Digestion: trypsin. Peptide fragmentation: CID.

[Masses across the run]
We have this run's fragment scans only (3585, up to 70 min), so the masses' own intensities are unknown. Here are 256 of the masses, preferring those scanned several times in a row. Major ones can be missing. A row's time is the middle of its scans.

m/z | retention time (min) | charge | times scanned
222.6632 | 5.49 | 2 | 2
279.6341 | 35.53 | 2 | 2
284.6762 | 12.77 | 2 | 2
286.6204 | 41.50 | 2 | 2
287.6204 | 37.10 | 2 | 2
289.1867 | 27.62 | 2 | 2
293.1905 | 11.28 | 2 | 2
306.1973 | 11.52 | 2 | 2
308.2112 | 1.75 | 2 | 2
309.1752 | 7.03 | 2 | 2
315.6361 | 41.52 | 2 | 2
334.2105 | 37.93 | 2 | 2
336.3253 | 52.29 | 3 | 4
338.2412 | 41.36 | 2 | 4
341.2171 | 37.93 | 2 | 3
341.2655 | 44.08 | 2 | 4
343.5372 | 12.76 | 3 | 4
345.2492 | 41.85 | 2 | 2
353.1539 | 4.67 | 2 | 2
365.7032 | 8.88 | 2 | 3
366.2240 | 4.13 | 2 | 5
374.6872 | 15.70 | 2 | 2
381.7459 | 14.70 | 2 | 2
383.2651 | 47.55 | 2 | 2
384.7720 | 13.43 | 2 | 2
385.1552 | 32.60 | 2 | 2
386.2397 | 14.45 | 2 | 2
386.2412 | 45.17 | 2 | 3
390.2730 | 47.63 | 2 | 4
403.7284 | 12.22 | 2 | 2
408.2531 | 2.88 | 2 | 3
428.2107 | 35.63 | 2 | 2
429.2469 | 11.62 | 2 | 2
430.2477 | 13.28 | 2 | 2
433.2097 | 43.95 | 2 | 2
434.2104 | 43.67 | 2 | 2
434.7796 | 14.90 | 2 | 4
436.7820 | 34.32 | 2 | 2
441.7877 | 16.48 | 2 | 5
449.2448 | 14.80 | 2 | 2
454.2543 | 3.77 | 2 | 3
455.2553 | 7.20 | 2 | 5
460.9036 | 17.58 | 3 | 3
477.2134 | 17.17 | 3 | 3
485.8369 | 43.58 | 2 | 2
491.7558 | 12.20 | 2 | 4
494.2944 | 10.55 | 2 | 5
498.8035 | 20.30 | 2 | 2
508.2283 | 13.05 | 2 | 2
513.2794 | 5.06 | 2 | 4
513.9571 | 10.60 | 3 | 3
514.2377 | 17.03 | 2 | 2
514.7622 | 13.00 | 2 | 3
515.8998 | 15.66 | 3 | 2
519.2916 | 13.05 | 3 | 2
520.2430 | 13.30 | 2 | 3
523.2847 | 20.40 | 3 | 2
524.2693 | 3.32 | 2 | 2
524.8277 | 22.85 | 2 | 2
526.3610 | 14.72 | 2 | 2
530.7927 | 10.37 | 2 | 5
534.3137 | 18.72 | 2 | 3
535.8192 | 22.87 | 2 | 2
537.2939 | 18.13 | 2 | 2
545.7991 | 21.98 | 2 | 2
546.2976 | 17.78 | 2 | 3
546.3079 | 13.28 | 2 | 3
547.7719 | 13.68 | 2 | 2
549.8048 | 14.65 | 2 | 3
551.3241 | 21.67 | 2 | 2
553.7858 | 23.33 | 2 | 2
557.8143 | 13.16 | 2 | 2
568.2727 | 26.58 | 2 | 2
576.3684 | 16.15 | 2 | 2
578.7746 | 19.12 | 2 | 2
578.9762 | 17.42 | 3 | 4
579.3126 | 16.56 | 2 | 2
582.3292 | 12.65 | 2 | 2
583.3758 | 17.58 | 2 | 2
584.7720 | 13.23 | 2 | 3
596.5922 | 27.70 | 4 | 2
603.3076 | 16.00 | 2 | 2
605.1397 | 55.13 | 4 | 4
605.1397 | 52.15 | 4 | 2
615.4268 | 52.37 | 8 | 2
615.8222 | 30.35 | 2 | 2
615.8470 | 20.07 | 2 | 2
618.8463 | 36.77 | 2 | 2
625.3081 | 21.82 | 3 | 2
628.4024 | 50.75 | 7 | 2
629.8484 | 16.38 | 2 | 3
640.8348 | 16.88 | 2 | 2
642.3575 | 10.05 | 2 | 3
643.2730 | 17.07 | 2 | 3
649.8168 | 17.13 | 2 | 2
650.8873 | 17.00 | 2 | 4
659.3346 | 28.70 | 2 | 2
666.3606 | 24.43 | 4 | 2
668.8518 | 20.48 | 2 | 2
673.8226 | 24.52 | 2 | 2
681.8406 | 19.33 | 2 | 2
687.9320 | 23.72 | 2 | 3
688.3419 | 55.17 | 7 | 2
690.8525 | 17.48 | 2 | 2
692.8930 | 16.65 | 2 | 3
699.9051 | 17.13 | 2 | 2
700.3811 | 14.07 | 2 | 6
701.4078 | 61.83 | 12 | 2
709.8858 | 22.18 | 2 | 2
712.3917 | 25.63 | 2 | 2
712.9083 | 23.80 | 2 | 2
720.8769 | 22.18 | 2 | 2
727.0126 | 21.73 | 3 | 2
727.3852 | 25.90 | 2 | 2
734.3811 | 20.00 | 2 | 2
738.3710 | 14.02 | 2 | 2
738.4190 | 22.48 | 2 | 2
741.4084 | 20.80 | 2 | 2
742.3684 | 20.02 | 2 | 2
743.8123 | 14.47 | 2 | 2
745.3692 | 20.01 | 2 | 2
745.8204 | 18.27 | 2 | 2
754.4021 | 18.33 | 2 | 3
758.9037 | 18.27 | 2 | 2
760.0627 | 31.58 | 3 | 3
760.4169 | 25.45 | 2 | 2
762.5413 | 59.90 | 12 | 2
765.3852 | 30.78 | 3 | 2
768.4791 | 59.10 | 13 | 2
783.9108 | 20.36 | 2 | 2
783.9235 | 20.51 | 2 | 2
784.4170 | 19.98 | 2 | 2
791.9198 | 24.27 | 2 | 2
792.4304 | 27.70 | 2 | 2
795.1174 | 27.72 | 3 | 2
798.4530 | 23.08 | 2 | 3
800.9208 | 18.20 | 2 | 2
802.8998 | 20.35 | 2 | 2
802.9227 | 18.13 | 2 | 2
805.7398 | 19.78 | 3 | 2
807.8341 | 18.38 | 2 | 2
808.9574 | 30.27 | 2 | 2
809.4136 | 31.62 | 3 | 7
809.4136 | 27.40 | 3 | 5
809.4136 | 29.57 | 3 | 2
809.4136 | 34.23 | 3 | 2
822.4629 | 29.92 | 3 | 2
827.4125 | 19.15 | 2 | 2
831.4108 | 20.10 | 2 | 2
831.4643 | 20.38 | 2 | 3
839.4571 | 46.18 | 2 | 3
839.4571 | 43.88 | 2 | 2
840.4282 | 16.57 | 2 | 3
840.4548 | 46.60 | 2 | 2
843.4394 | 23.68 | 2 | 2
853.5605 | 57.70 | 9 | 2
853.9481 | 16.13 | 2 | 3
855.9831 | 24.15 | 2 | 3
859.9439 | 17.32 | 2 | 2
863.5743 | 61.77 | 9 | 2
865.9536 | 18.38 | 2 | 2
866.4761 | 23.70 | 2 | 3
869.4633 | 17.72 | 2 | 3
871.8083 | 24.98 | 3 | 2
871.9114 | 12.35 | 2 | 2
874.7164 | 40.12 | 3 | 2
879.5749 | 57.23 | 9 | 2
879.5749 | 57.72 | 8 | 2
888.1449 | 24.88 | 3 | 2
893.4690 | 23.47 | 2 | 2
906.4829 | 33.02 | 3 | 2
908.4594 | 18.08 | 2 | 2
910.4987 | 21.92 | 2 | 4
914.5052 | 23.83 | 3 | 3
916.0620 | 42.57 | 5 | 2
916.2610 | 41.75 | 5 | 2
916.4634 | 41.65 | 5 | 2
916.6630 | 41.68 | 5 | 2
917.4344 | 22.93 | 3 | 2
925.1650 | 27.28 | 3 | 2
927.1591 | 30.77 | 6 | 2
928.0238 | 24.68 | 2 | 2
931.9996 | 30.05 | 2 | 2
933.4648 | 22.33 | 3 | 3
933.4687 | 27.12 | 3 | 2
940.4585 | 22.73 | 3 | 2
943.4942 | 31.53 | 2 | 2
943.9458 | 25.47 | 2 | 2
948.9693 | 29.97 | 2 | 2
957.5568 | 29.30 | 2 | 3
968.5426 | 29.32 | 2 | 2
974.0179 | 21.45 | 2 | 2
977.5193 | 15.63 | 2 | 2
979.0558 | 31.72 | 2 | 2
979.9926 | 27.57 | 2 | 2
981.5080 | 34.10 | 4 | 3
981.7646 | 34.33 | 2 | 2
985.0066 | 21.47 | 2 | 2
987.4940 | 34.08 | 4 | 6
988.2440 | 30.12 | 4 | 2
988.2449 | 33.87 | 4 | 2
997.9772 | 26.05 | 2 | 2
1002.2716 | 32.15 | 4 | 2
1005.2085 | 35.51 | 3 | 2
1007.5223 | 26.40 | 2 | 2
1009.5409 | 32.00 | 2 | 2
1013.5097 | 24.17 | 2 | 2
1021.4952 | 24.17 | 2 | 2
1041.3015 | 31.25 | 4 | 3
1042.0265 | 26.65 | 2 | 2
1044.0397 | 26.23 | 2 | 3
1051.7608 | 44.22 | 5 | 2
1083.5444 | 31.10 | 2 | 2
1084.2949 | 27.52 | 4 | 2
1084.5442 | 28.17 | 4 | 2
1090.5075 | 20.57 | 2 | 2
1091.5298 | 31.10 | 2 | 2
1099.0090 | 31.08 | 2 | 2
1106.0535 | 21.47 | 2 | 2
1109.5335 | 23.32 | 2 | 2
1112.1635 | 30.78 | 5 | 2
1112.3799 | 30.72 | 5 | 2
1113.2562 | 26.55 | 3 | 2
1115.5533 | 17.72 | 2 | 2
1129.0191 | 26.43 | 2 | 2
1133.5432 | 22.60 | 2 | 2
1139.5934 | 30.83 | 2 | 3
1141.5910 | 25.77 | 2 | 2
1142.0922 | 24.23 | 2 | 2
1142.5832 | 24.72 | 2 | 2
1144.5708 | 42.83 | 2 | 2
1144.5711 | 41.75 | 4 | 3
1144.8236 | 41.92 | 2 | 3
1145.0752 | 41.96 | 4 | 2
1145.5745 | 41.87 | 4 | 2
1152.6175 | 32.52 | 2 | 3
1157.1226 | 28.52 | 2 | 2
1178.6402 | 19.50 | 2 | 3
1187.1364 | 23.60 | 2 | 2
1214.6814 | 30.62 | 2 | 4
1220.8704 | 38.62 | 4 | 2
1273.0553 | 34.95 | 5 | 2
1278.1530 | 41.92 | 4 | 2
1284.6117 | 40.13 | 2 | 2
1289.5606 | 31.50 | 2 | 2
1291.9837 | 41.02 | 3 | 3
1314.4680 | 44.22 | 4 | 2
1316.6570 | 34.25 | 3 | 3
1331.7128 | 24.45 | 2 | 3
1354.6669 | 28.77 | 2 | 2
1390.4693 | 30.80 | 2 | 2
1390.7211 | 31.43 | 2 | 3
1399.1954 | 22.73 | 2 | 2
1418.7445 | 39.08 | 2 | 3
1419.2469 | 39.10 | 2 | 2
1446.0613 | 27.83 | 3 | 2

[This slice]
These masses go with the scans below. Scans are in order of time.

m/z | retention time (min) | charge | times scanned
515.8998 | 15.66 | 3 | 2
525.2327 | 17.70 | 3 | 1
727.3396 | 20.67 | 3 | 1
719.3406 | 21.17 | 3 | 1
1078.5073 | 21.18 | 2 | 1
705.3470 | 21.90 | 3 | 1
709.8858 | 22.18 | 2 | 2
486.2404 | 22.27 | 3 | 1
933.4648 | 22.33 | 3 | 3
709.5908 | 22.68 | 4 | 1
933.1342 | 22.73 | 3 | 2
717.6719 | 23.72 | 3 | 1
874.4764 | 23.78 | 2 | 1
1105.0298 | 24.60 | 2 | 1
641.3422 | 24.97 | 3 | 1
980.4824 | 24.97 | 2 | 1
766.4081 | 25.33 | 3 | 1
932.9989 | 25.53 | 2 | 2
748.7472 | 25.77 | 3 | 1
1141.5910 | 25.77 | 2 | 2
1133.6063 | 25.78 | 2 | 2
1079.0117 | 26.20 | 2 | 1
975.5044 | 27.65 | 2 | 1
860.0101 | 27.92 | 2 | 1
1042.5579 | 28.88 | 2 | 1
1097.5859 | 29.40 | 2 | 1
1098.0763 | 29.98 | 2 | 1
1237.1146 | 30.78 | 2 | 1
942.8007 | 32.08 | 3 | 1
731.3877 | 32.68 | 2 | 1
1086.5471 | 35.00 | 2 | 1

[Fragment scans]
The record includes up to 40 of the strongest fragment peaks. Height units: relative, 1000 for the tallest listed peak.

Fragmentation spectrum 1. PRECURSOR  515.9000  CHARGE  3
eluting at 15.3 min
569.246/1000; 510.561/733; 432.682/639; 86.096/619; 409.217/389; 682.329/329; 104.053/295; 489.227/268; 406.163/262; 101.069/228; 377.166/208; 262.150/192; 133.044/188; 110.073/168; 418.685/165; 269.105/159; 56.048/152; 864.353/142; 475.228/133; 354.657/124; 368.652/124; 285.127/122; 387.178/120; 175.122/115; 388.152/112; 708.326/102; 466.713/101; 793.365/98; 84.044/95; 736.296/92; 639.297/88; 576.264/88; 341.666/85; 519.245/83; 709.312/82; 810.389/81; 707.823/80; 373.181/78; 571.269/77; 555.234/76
Assignment: MHHIGC(cam)QLC(cam)FSR, very high
Annotation: 262.150 y2; 409.217 y3; 569.246 y4; 285.127 y4 2+; 682.329 y5; 341.666 y5 2+; 810.389 y6; 639.297 y10 2+; 707.823 y11 2+; 269.105 b2; 406.163 b3; 519.245 b4; 576.264 b5; 736.296 b6; 368.652 b6 2+; 864.353 b7; 432.682 b7 2+; 489.227 b8 2+; 793.365 y6-NH3; 388.152 b3-H2O; 84.044 Imm-Q-NH3; 86.096 Imm-L/I; 101.069 Imm-Q; 104.053 Imm-M; 110.073 Imm-H; 708.326 y11 2+ isotope

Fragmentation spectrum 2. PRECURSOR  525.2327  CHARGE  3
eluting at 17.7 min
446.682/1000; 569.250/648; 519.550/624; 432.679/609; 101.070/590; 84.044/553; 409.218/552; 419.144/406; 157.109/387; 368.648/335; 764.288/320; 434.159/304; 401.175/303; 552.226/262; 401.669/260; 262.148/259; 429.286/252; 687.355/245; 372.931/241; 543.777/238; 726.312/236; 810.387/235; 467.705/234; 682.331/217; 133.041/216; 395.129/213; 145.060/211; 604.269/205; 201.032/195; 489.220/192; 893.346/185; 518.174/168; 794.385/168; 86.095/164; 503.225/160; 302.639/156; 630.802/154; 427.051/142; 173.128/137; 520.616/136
Against scan 1, this peptide measures about 28.00 Da heavier. Shared peaks include scan 1's y2, y3, y4, y5 and y6. Shifted by that mass, divided by the ion's charge: that scan's b3 to 434.159, b5 to 604.269, b6 to 764.288, b7 2+ to 446.682, b8 2+ to 503.225.
Assignment: (fo)-MHHIGC(cam)QLC(cam)FSR, moderate
Annotation: 262.148 y2; 409.218 y3; 569.250 y4; 682.331 y5; 810.387 y6; 434.159 b3; 604.269 b5; 302.639 b5 2+; 764.288 b6; 446.682 b7 2+; 503.225 b8 2+; 157.109 y1-H2O; 552.226 y4-NH3; 519.550 precursor-NH3 3+; 84.044 Imm-Q-NH3; 86.095 Imm-L/I; 101.070 Imm-Q; 133.041 Imm-C(cam)

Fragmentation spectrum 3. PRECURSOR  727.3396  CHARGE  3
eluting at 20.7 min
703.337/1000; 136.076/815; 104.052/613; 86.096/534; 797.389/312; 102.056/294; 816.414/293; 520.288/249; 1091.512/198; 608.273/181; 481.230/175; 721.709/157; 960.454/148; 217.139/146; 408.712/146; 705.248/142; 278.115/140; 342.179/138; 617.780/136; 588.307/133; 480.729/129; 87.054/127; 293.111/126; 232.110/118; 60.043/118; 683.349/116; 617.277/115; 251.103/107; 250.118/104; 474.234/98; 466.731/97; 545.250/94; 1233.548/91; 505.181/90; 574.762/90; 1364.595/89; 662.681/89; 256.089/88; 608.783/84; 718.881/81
Assignment: RSYLYNYEGSMLN(deam)GLQDR, very high
Annotation: 588.307 y5; 703.337 y6; 816.414 y7; 408.712 y7 2+; 474.234 y8 2+; 1091.512 y10; 520.288 b4; 683.349 b5; 342.179 b5 2+; 797.389 b6; 960.454 b7; 480.729 b7 2+; 545.250 b8 2+; 1233.548 b10; 617.277 b10 2+; 1364.595 b11; 608.273 b10-H2O 2+; 251.103 int(SY); 293.111 int(YE); 60.043 Imm-S; 86.096 Imm-L/I; 87.054 Imm-N; 104.052 Imm-M; 136.076 Imm-Y; 617.780 b10 2+ isotope

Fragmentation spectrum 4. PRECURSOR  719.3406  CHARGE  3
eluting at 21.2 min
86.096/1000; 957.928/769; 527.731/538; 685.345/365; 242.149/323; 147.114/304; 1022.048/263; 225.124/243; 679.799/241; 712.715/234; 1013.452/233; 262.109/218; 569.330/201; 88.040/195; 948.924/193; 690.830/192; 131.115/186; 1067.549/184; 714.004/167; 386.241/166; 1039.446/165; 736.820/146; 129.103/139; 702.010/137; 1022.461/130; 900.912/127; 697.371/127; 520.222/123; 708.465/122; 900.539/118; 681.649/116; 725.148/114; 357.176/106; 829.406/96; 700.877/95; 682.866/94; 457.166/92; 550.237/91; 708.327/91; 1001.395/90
Assignment: LQDLVETTYEQLPSDAPAK and a calcium ion in place of two protons (+37.947 Da), position not fixed by the fragments, low
Annotation: 147.114 y1; 386.241 y4; 685.345 y7; 957.928 y17 2+; 242.149 b2; 357.176 b3; 569.330 b5; 129.103 y1-H2O; 948.924 y17-H2O 2+; 1013.452 y18-NH3 2+; 225.124 b2-NH3; 86.096 Imm-L/I; 88.040 Imm-D

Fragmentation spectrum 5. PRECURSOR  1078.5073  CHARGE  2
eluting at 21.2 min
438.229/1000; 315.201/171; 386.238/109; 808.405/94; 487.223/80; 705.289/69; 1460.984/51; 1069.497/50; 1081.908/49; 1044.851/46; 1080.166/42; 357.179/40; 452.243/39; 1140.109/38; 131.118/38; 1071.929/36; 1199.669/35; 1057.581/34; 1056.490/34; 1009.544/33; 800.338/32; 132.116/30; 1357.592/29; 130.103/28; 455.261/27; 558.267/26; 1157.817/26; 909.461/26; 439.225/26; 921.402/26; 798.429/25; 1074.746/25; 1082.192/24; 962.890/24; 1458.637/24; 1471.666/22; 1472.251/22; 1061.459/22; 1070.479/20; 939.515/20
Assignment: LQDLVETTYEQLPSDAPAK, carrying a calcium ion in place of two protons (+37.947 Da) at an undetermined site, low
Annotation: 315.201 y3; 386.238 y4; 798.429 y8; 1357.592 y12; 1458.637 y13; 357.179 b3; 1471.666 b12; 909.461 y9-NH3; 452.243 b4-H2O; 1069.497 precursor-H2O 2+

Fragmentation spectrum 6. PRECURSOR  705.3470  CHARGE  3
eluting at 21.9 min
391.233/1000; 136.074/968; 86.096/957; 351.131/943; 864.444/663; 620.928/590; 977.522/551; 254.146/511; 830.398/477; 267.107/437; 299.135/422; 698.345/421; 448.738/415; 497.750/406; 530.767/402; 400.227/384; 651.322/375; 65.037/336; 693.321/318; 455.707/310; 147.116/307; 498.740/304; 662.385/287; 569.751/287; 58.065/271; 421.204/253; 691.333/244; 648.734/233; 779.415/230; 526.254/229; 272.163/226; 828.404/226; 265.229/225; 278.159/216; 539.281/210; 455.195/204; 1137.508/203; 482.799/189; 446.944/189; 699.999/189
Assignment: YYKEHMGLDISDATVIMK, high
Annotation: 147.116 y1; 278.159 y2; 391.233 y3; 662.385 y6; 864.444 y8; 977.522 y9; 830.398 y15 2+; 455.195 b7 2+; 1137.508 b9; 299.135 a2; 267.107 int(EH); 421.204 int(YKE); 86.096 Imm-L/I; 136.074 Imm-Y

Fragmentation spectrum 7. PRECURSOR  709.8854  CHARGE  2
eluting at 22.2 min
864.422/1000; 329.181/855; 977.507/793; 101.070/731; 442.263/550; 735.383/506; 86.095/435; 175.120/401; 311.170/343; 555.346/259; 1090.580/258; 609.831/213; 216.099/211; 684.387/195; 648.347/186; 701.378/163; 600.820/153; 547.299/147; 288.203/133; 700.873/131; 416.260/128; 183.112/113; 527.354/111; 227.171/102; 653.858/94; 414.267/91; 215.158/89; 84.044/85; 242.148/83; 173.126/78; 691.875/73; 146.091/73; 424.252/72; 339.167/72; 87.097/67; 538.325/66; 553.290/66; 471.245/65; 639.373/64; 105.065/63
Assignment: LSQLLESTMQIR, very high
Annotation: 175.120 y1; 288.203 y2; 416.260 y3; 547.299 y4; 648.347 y5; 735.383 y6; 864.422 y7; 977.507 y8; 1090.580 y9; 609.831 y10 2+; 329.181 b3; 442.263 b4; 555.346 b5; 684.387 b6; 600.820 y10-H2O 2+; 183.112 b2-H2O; 311.170 b3-H2O; 424.252 b4-H2O; 538.325 b5-NH3; 173.126 a2; 414.267 a4; 527.354 a5; 700.873 precursor-H2O 2+; 701.378 precursor-NH3 2+; 216.099 int(SQ); 242.148 int(QL); 84.044 Imm-E-H2O; 86.095 Imm-L/I; 101.070 Imm-Q

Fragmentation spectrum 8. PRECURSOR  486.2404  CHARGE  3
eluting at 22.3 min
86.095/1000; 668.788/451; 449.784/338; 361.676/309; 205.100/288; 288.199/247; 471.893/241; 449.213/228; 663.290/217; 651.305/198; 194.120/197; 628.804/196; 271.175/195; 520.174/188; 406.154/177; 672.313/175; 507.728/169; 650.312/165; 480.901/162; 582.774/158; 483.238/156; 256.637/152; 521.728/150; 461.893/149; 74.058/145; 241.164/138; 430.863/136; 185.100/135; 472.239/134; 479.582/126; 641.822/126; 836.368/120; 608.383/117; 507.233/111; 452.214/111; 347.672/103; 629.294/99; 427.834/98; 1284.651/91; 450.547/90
Assignment: not identified

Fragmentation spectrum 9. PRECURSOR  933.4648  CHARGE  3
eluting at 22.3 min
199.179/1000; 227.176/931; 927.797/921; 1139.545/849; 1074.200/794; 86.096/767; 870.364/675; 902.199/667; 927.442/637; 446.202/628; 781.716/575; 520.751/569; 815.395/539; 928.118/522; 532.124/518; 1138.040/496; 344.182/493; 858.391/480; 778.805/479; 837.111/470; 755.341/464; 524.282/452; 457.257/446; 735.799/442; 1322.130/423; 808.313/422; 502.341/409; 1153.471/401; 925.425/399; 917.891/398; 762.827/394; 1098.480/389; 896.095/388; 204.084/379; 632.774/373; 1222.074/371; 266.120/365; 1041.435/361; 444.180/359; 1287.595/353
Assignment: unidentified

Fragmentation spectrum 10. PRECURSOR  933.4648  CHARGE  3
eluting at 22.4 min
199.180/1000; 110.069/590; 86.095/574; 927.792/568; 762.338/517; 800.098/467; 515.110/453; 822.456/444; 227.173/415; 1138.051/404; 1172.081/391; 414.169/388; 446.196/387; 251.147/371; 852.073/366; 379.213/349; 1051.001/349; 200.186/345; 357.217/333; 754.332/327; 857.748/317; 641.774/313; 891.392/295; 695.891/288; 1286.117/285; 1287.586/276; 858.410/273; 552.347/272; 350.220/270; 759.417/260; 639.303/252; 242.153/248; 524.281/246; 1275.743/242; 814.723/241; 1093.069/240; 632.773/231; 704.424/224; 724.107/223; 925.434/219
Assignment: IIETLQHIVLN(deam)NQQDFHDDVSYR, moderate; else IIETLQHIVLNNQQDFHDDVSYR with an M+1 precursor, very low
Annotation (top candidate): 524.281 y4; 639.303 y5; 754.332 y6; 891.392 y7; 446.196 y7 2+; 762.338 y12 2+; 1051.001 y17 2+; 227.173 b2; 1275.743 b11; 759.417 b13 2+; 1138.051 b19 2+; 632.773 y10-NH3 2+; 552.347 b5-H2O; 199.180 a2; 927.792 precursor-NH3 3+; 350.220 int(HIV); 86.095 Imm-L/I; 110.069 Imm-H

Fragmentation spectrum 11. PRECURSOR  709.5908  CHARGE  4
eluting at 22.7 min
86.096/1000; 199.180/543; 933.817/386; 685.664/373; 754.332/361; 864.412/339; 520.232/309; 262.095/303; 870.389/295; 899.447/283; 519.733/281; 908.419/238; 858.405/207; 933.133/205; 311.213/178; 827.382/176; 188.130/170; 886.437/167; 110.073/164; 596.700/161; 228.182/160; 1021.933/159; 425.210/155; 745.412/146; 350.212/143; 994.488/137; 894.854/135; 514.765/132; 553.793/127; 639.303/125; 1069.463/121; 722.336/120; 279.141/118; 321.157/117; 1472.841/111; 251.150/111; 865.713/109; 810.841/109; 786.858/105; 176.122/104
Assignment: not identified

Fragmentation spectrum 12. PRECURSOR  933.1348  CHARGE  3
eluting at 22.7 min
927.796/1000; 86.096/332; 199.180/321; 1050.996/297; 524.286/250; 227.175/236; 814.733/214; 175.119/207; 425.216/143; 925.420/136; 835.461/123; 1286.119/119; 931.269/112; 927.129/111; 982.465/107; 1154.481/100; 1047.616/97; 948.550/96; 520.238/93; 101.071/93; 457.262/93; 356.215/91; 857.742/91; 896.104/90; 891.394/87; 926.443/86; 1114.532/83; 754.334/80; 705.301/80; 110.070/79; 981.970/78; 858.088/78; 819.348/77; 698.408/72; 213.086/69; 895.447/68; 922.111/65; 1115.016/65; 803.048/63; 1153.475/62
Assignment: IIETLQHIVLNNQQDFHDDVSYR, very high
Annotation: 175.119 y1; 425.216 y3; 524.286 y4; 754.334 y6; 891.394 y7; 1153.475 y9; 705.301 y11 2+; 819.348 y13 2+; 925.420 y15 2+; 981.970 y16 2+; 1114.532 y18 2+; 814.733 y20 3+; 1286.119 y21 2+; 857.742 y21 3+; 227.175 b2; 356.215 b3; 457.262 b4; 698.408 b6; 835.461 b7; 948.550 b8; 1047.616 b9; 199.180 a2; 927.129 precursor-H2O 3+; 86.096 Imm-L/I; 101.071 Imm-Q; 110.070 Imm-H; 982.465 y16 2+ isotope

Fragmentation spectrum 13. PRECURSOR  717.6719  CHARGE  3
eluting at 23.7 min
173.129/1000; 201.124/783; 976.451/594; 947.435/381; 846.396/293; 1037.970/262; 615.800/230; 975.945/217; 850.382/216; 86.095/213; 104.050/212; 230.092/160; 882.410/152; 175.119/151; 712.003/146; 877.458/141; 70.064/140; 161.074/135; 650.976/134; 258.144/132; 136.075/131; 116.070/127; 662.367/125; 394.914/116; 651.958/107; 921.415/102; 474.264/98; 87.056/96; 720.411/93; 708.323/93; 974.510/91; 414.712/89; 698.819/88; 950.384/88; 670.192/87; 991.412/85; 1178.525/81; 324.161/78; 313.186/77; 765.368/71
Assignment: unknown

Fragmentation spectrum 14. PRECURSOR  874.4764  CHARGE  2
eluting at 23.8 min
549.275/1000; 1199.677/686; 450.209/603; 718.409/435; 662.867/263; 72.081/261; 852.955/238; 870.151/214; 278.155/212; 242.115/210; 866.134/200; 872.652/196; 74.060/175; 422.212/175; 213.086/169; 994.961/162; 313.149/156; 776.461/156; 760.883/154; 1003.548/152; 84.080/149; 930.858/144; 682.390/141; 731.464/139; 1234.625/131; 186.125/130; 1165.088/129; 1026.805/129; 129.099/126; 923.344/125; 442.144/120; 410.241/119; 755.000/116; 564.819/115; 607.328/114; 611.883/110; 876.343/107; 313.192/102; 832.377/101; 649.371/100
Assignment: (fo)-VNAHVPVNVVATIQMK, low
Annotation: 278.155 y2; 1003.548 y9; 1199.677 y11; 718.409 y13 2+; 242.115 b2; 313.149 b3; 450.209 b4; 549.275 b5; 564.819 b11 2+; 662.867 b13-H2O 2+; 422.212 a4; 410.241 int(VPVN); 72.081 Imm-V; 74.060 Imm-T; 84.080 Imm-K-NH3

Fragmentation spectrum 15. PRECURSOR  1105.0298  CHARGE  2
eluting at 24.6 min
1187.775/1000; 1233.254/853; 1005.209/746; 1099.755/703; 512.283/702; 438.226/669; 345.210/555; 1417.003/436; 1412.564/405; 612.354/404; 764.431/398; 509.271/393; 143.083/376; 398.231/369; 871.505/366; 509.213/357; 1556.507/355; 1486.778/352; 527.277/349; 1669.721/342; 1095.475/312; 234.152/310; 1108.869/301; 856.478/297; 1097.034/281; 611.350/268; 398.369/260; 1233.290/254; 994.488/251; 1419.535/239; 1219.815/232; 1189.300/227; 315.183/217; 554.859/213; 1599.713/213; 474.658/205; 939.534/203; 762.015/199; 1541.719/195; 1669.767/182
Assignment: VNLNVAGLASSITMNTNC(cam)DSK, low
Annotation: 1541.719 y14; 1669.767 y16; 611.350 b6; 939.534 b10; 764.431 b8-NH3

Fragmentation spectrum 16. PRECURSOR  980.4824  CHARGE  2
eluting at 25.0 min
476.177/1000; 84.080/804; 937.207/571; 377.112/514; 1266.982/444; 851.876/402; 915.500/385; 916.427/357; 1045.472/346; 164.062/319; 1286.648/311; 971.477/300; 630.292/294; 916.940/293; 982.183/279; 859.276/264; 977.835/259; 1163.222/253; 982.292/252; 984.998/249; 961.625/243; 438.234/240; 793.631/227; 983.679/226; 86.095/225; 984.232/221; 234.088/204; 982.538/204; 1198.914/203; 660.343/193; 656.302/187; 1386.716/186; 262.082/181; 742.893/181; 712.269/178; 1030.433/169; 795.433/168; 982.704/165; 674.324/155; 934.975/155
Assignment: TC(cam)DVVVKLPDMILYQK + a calcium ion in place of two protons (+37.947 Da) (site open), low
Annotation: 438.234 y3; 795.433 y6; 1045.472 y8; 1286.648 y10; 742.893 y12 2+; 262.082 b2; 377.112 b3; 476.177 b4; 674.324 b6; 915.500 b8; 656.302 b6-H2O; 234.088 a2; 971.477 precursor-H2O 2+; 84.080 Imm-K-NH3; 86.095 Imm-L/I

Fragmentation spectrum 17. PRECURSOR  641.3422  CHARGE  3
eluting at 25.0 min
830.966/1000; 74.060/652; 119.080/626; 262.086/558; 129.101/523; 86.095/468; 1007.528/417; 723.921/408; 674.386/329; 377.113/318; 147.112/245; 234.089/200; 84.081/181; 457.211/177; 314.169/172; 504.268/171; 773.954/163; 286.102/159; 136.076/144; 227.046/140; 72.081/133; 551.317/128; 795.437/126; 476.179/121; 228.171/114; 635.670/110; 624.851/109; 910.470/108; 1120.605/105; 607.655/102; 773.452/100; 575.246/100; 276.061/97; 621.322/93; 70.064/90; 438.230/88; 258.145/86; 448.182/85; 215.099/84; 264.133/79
Assignment: TC(cam)DVVVKLPDMILYQK, very high
Annotation: 147.112 y1; 74.060 y1 2+; 438.230 y3; 551.317 y4; 795.437 y6; 910.470 y7; 1007.528 y8; 504.268 y8 2+; 1120.605 y9; 624.851 y10 2+; 674.386 y11 2+; 723.921 y12 2+; 773.452 y13 2+; 830.966 y14 2+; 607.655 y15 3+; 262.086 b2; 377.113 b3; 476.179 b4; 575.246 b5; 129.101 y1-H2O; 258.145 y2-NH3; 234.089 a2; 448.182 a4; 635.670 precursor-NH3 3+; 228.171 int(VK); 314.169 int(DVV); 457.211 int(LPDM); 70.064 Imm-P; 72.081 Imm-V; 84.081 Imm-K-NH3; 86.095 Imm-L/I; 136.076 Imm-Y; 773.954 y13 2+ isotope

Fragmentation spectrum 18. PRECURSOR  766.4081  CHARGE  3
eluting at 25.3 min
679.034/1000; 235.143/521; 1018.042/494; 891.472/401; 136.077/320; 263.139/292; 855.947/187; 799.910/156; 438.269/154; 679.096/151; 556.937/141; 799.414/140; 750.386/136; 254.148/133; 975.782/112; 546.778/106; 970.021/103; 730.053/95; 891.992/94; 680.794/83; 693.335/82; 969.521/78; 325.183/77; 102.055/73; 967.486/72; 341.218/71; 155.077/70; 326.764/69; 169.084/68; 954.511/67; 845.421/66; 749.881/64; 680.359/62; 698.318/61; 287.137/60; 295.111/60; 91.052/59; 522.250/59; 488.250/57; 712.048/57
Assignment: YVPGVALVLGFSEAHQRNPSR, high
Annotation: 693.335 y12 2+; 749.881 y13 2+; 799.414 y14 2+; 855.947 y15 2+; 891.472 y16 2+; 969.521 y18 2+; 1018.042 y19 2+; 679.034 y19 3+; 263.139 b2; 970.021 b18 2+; 235.143 a2; 254.148 int(VPG); 341.218 int(GVAL); 438.269 int(PGVAL); 102.055 Imm-E; 136.077 Imm-Y; 799.910 y14 2+ isotope

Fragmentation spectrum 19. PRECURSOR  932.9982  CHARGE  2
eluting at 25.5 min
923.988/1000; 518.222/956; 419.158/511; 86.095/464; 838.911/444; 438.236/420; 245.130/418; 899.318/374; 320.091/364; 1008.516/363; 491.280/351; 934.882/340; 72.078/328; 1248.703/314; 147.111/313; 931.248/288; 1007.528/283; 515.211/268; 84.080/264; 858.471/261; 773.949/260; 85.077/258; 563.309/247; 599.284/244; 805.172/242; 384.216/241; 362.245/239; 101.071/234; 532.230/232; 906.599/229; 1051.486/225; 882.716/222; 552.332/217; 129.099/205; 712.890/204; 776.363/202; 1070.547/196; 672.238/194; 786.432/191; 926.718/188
Against scan 17, the neutral mass is about 57.02 Da lighter. Shared peaks include that scan's y1, y3 and y8. Moved by the same mass: that scan's b3 to 320.091, b4 to 419.158, b5 to 518.222.
Assignment: TCDVVVKLPDMILYQK, very high
Annotation: 147.111 y1; 438.236 y3; 1007.528 y8; 1248.703 y10; 320.091 b3; 419.158 b4; 518.222 b5; 858.471 b8; 1070.547 b10; 599.284 b6-H2O; 923.988 precursor-H2O 2+; 245.130 int(MI); 84.080 Imm-K-NH3; 86.095 Imm-L/I; 101.071 Imm-Q

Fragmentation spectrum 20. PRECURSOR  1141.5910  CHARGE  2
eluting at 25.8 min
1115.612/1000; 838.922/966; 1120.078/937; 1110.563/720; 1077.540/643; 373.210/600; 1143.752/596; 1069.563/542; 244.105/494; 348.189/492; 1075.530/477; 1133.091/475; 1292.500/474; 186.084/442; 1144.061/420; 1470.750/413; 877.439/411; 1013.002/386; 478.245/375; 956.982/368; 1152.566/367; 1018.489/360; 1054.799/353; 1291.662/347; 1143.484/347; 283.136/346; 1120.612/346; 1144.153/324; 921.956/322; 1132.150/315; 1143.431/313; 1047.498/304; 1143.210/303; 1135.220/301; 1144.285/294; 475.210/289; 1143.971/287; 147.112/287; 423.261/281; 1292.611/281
Assignment: not identified

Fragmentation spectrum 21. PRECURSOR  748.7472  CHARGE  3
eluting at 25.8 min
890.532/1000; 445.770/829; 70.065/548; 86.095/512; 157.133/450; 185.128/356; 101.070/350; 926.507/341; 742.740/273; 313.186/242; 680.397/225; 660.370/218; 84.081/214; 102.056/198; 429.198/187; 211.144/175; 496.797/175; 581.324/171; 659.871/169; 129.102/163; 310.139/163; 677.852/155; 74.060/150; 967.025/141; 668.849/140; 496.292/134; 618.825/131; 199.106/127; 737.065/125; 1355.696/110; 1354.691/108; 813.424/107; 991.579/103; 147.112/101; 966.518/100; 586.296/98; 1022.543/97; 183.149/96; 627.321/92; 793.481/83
Assignment: ALQGWKELPTETPLVSAYLK, very high
Annotation: 147.112 y1; 74.060 y1 2+; 581.324 y5; 680.397 y6; 793.481 y7; 890.532 y8; 445.770 y8 2+; 991.579 y9; 496.292 y9 2+; 659.871 y12 2+; 966.518 y17 2+; 185.128 b2; 313.186 b3; 813.424 b7; 926.507 b8; 1354.691 b12; 677.852 b12 2+; 129.102 y1-H2O; 668.849 b12-H2O 2+; 157.133 a2; 742.740 precursor-H2O 3+; 183.149 int(LP-CO); 199.106 int(PT); 211.144 int(LP); 429.198 int(PTET); 70.065 Imm-P; 84.081 Imm-K-NH3; 86.095 Imm-L/I; 101.070 Imm-Q; 102.056 Imm-E; 660.370 y12 2+ isotope; 967.025 y17 2+ isotope; 1355.696 b12 isotope

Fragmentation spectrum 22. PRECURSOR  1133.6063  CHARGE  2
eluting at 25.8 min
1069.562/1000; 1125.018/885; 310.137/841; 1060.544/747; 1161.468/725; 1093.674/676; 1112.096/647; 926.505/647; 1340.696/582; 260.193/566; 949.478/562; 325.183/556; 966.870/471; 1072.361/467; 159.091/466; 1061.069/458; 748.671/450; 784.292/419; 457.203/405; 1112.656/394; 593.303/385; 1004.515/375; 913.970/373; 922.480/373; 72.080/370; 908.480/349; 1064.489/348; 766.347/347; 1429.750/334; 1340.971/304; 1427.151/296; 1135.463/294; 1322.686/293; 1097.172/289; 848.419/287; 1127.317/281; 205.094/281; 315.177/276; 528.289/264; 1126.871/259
Assignment: ALQGWKELPTETPLVSAYLK and a sodium ion in place of a proton (+21.982 Da), position not fixed by the fragments, very low
Annotation: 260.193 y2; 1340.696 y12; 926.505 b8; 922.480 b17 2+; 1060.544 b19 2+; 1322.686 y12-H2O; 908.480 b8-H2O; 913.970 b17-NH3 2+; 72.080 Imm-V; 159.091 Imm-W

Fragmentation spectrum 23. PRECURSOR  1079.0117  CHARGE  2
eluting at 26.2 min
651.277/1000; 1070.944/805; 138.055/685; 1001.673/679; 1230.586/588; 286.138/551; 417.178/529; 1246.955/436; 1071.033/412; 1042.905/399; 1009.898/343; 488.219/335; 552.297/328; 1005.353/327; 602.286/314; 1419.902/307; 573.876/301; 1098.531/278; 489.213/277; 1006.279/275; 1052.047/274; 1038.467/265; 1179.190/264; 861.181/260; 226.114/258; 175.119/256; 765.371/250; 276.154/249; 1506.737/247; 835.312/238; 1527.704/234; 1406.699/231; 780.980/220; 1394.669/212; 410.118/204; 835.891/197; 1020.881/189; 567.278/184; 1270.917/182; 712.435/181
Assignment: (fo)-SIGMAYIYPC(cam)PVDVMKER, low
Annotation: 175.119 y1; 567.278 y9 2+; 1230.586 y10; 1506.737 y12; 286.138 b3; 417.178 b4; 488.219 b5; 651.277 b6

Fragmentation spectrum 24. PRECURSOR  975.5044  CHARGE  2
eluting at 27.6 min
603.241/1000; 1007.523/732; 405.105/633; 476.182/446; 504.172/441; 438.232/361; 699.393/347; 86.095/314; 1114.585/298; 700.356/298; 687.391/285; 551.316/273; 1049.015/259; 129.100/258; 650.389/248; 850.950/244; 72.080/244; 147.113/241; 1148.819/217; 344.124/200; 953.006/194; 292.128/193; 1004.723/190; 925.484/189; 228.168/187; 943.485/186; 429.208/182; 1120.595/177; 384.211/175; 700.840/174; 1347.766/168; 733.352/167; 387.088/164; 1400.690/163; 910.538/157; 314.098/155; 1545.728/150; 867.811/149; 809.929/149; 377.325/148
Compared with scan 17, the neutral mass is about 27.99 Da heavier. Shared peaks include that scan's y1, y3, y4, y8 and y9. Shifted by that mass: that scan's b3 to 405.105, b4 to 504.172, b5 to 603.241.
Assignment: (fo)-TC(cam)DVVVKLPDMILYQK, high
Annotation: 147.113 y1; 438.232 y3; 551.316 y4; 1007.523 y8; 1120.595 y9; 1347.766 y11; 405.105 b3; 504.172 b4; 603.241 b5; 943.485 b8; 700.356 b12 2+; 129.100 y1-H2O; 387.088 b3-H2O; 925.484 b8-H2O; 476.182 a4; 228.168 int(VK); 292.128 int(YQ); 344.124 int(PDM); 733.352 int(PDMILY); 72.080 Imm-V; 86.095 Imm-L/I

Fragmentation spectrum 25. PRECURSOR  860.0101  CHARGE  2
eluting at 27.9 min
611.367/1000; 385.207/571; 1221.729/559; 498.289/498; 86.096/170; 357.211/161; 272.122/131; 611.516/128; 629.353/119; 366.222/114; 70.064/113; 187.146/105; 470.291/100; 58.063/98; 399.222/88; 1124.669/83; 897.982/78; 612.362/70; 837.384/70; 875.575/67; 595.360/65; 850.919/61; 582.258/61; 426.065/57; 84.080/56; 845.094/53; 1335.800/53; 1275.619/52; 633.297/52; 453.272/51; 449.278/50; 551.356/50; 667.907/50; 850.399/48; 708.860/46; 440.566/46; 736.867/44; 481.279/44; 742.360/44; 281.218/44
Assignment: EAAILYKPAVSTKTVK, very low
Annotation: 1221.729 y11; 611.367 y11 2+; 667.907 y12 2+; 272.122 b3; 385.207 b4; 498.289 b5; 357.211 a4; 70.064 Imm-P; 84.080 Imm-K-NH3; 86.096 Imm-L/I

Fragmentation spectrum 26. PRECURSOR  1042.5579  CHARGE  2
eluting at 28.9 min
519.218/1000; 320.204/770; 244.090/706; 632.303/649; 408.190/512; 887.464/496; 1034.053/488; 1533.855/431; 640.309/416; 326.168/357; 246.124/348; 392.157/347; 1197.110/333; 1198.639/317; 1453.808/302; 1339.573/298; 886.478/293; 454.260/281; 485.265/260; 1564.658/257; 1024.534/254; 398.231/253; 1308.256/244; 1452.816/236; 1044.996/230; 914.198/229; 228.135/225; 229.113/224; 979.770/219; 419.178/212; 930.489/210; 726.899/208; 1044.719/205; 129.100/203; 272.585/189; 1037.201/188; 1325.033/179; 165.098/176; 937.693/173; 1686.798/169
Assignment: NEFQIPDLKIPEFQLPR, low
Annotation: 886.478 y7; 1452.816 y12; 244.090 b2; 519.218 b4; 632.303 b5; 1198.639 b10; 1034.053 precursor-NH3 2+; 326.168 int(IPD); 1453.808 y12 isotope

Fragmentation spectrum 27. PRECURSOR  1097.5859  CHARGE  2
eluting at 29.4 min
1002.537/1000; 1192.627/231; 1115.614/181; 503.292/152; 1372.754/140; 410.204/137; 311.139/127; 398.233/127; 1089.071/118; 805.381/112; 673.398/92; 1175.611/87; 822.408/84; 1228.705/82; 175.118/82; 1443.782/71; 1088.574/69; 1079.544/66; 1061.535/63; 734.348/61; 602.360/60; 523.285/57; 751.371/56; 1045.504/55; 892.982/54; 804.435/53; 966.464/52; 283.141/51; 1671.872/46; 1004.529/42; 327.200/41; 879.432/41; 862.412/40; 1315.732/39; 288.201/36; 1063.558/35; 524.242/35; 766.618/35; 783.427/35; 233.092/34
Assignment: YFVLNNAGSLIPTMAVSQLR, very high
Annotation: 175.118 y1; 288.201 y2; 503.292 y4; 602.360 y5; 673.398 y6; 804.435 y7; 1002.537 y9; 1115.614 y10; 1228.705 y11; 1315.732 y12; 1372.754 y13; 1443.782 y14; 1671.872 y16; 892.982 y17 2+; 311.139 b2; 410.204 b3; 523.285 b4; 751.371 b6; 822.408 b7; 879.432 b8; 966.464 b9; 1079.544 b10; 1192.627 b11; 734.348 b6-NH3; 805.381 b7-NH3; 862.412 b8-NH3; 1061.535 b10-H2O; 1175.611 b11-NH3; 283.141 a2; 1088.574 precursor-H2O 2+; 1089.071 precursor-NH3 2+; 233.092 int(TM); 327.200 int(VLN)

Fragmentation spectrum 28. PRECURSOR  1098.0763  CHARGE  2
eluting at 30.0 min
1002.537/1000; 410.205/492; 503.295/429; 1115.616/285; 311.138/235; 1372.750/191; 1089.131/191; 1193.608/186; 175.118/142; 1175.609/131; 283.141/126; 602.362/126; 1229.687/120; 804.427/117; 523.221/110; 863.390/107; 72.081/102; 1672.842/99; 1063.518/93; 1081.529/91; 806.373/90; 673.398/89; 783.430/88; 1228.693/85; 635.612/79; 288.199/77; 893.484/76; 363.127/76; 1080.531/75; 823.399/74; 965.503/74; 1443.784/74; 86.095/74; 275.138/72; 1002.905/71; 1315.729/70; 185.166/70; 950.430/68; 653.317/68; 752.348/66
Compared with scan 27, the neutral mass is about 0.98 Da heavier. The peaks in common include that scan's y6, y7, y9, y10, y11, y12, y13 and y14. Shifted by that mass: scan 27's b6 to 752.348, b7 to 823.399, b10 to 1080.531, b11 to 1193.608, y16 to 1672.842.
Assignment: YFVLN(deam)NAGSLIPTMAVSQLR, moderate; else YFVLNN(deam)AGSLIPTMAVSQLR, very low
The peaks do not settle the modification site.
Annotation (top candidate): 175.118 y1; 288.199 y2; 503.295 y4; 602.362 y5; 673.398 y6; 804.427 y7; 1002.537 y9; 1115.616 y10; 1228.693 y11; 1315.729 y12; 1372.750 y13; 1443.784 y14; 1672.842 y16; 893.484 y17 2+; 311.138 b2; 410.205 b3; 752.348 b6; 823.399 b7; 1080.531 b10; 1193.608 b11; 806.373 b7-NH3; 863.390 b8-NH3; 950.430 b9-NH3; 1063.518 b10-NH3; 1175.609 b11-H2O; 283.141 a2; 72.081 Imm-V; 86.095 Imm-L/I; 1081.529 b10 isotope; 1229.687 y11 isotope

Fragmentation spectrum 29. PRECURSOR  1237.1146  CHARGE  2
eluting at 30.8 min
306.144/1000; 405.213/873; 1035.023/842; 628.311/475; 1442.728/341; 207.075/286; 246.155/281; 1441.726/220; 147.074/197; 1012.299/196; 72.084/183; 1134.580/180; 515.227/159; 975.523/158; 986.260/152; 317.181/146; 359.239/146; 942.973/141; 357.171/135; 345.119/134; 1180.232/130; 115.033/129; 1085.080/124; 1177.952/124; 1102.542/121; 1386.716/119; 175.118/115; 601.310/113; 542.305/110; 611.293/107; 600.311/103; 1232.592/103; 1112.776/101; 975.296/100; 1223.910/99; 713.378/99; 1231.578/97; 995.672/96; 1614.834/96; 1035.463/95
Assignment: (carb)-YVVPSC(cam)LGLPLEYGSYTTALAR, low
Annotation: 175.118 y1; 246.155 y2; 359.239 y3; 1102.542 y10; 1231.578 y11; 1441.726 y13; 942.973 y17 2+; 1035.023 y19 2+; 207.075 b1; 306.144 b2; 405.213 b3; 345.119 int(PSC(cam)); 515.227 int(PSC(cam)LG); 628.311 int(PSC(cam)LGL); 1442.728 y13 isotope

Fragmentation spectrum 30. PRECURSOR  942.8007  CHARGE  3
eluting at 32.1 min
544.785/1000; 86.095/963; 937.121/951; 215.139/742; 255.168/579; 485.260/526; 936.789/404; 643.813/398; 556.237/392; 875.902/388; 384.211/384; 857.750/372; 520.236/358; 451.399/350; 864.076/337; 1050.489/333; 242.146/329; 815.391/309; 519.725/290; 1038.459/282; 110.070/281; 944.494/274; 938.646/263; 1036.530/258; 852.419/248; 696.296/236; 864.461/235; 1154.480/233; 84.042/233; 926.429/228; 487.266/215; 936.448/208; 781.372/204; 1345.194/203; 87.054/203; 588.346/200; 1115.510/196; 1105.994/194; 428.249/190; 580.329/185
Assignment: no reliable match

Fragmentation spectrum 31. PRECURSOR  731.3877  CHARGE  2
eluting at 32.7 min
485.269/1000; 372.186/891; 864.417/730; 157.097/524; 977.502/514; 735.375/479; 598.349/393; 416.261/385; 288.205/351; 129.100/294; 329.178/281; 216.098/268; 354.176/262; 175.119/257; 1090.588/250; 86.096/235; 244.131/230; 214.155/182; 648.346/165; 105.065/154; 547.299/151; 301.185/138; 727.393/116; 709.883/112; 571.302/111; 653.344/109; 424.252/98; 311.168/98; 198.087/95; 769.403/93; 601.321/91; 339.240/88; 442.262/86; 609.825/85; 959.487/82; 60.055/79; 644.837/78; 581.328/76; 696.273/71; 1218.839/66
Against scan 7, this peptide measures about 43.00 Da heavier. Shared peaks include scan 7's y3, y4, y5, y6, y7, y8, y9 and y10 2+. Moved by the same mass: scan 7's b3 to 372.186, b4 to 485.269, b5 to 598.349, b6 to 727.393.
Assignment: (carb)-LSQLLESTMQIR, high
Annotation: 175.119 y1; 288.205 y2; 416.261 y3; 547.299 y4; 648.346 y5; 735.375 y6; 864.417 y7; 977.502 y8; 1090.588 y9; 609.825 y10 2+; 653.344 y11 2+; 157.097 b1; 244.131 b2; 372.186 b3; 485.269 b4; 598.349 b5; 727.393 b6; 959.487 y8-H2O; 601.321 y10-NH3 2+; 644.837 y11-NH3 2+; 354.176 b3-H2O; 581.328 b5-NH3; 129.100 a1; 198.087 int(SQ-H2O); 216.098 int(SQ); 311.168 int(SQL-H2O); 329.178 int(SQL); 442.262 int(SQLL); 86.096 Imm-L/I

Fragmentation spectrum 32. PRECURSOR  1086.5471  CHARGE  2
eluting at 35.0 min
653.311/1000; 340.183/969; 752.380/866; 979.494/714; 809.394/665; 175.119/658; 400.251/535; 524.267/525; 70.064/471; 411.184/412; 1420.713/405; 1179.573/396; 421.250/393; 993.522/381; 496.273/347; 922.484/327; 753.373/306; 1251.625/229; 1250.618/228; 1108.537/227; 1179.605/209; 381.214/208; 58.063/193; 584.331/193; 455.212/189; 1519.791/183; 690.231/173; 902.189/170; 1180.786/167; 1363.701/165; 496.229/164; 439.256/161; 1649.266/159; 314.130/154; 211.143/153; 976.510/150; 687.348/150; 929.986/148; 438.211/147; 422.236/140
Assignment: (fo)-VADPIEVGIAAEGLQEMFVR, high
Annotation: 175.119 y1; 421.250 y3; 979.494 y8; 1108.537 y9; 1179.573 y10; 1420.713 y13; 1519.791 y14; 929.986 y17 2+; 314.130 b3; 411.184 b4; 524.267 b5; 653.311 b6; 752.380 b7; 809.394 b8; 922.484 b9; 993.522 b10; 1250.618 b13; 1363.701 b14; 496.273 a5; 211.143 int(PI); 340.183 int(PIE); 455.212 int(DPIE); 70.064 Imm-P; 1251.625 b13 isotope

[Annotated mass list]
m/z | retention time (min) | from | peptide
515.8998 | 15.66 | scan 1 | MHHIGC(cam)QLC(cam)FSR
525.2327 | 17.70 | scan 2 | (fo)-MHHIGC(cam)QLC(cam)FSR (uncertain)
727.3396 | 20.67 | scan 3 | RSYLYNYEGSMLN(deam)GLQDR
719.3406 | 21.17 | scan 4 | LQDLVETTYEQLPSDAPAK plus a calcium ion in place of two protons (+37.947 Da), site not determined (only a guess)
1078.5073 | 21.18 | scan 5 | LQDLVETTYEQLPSDAPAK and a calcium ion in place of two protons (+37.947 Da), position not fixed by the fragments (only a guess)
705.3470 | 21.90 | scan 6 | YYKEHMGLDISDATVIMK
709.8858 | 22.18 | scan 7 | LSQLLESTMQIR
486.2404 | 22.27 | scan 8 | no label
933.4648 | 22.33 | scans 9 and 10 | IIETLQHIVLN(deam)NQQDFHDDVSYR (uncertain)
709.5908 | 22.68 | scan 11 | no label
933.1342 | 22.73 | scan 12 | IIETLQHIVLNNQQDFHDDVSYR
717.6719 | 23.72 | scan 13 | no label
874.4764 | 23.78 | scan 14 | (fo)-VNAHVPVNVVATIQMK (only a guess)
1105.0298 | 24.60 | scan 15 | VNLNVAGLASSITMNTNC(cam)DSK (uncertain)
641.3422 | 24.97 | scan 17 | TC(cam)DVVVKLPDMILYQK
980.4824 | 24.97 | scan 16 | TC(cam)DVVVKLPDMILYQK plus a calcium ion in place of two protons (+37.947 Da), site not determined (only a guess)
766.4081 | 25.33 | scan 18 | YVPGVALVLGFSEAHQRNPSR
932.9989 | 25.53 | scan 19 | TCDVVVKLPDMILYQK
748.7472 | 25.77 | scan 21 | ALQGWKELPTETPLVSAYLK
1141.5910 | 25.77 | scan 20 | no label
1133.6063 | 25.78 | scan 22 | ALQGWKELPTETPLVSAYLK with a sodium ion in place of a proton (+21.982 Da) (unlocalised) (only a guess)
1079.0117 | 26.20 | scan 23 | (fo)-SIGMAYIYPC(cam)PVDVMKER (only a guess)
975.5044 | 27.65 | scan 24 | (fo)-TC(cam)DVVVKLPDMILYQK
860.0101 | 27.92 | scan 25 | EAAILYKPAVSTKTVK (only a guess)
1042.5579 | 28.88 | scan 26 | NEFQIPDLKIPEFQLPR (uncertain)
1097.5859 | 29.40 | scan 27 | YFVLNNAGSLIPTMAVSQLR
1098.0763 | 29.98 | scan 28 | YFVLN(deam)NAGSLIPTMAVSQLR (site uncertain)
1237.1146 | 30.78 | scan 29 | (carb)-YVVPSC(cam)LGLPLEYGSYTTALAR (only a guess)
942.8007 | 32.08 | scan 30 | no label
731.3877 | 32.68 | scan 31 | (carb)-LSQLLESTMQIR
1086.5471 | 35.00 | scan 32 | (fo)-VADPIEVGIAAEGLQEMFVR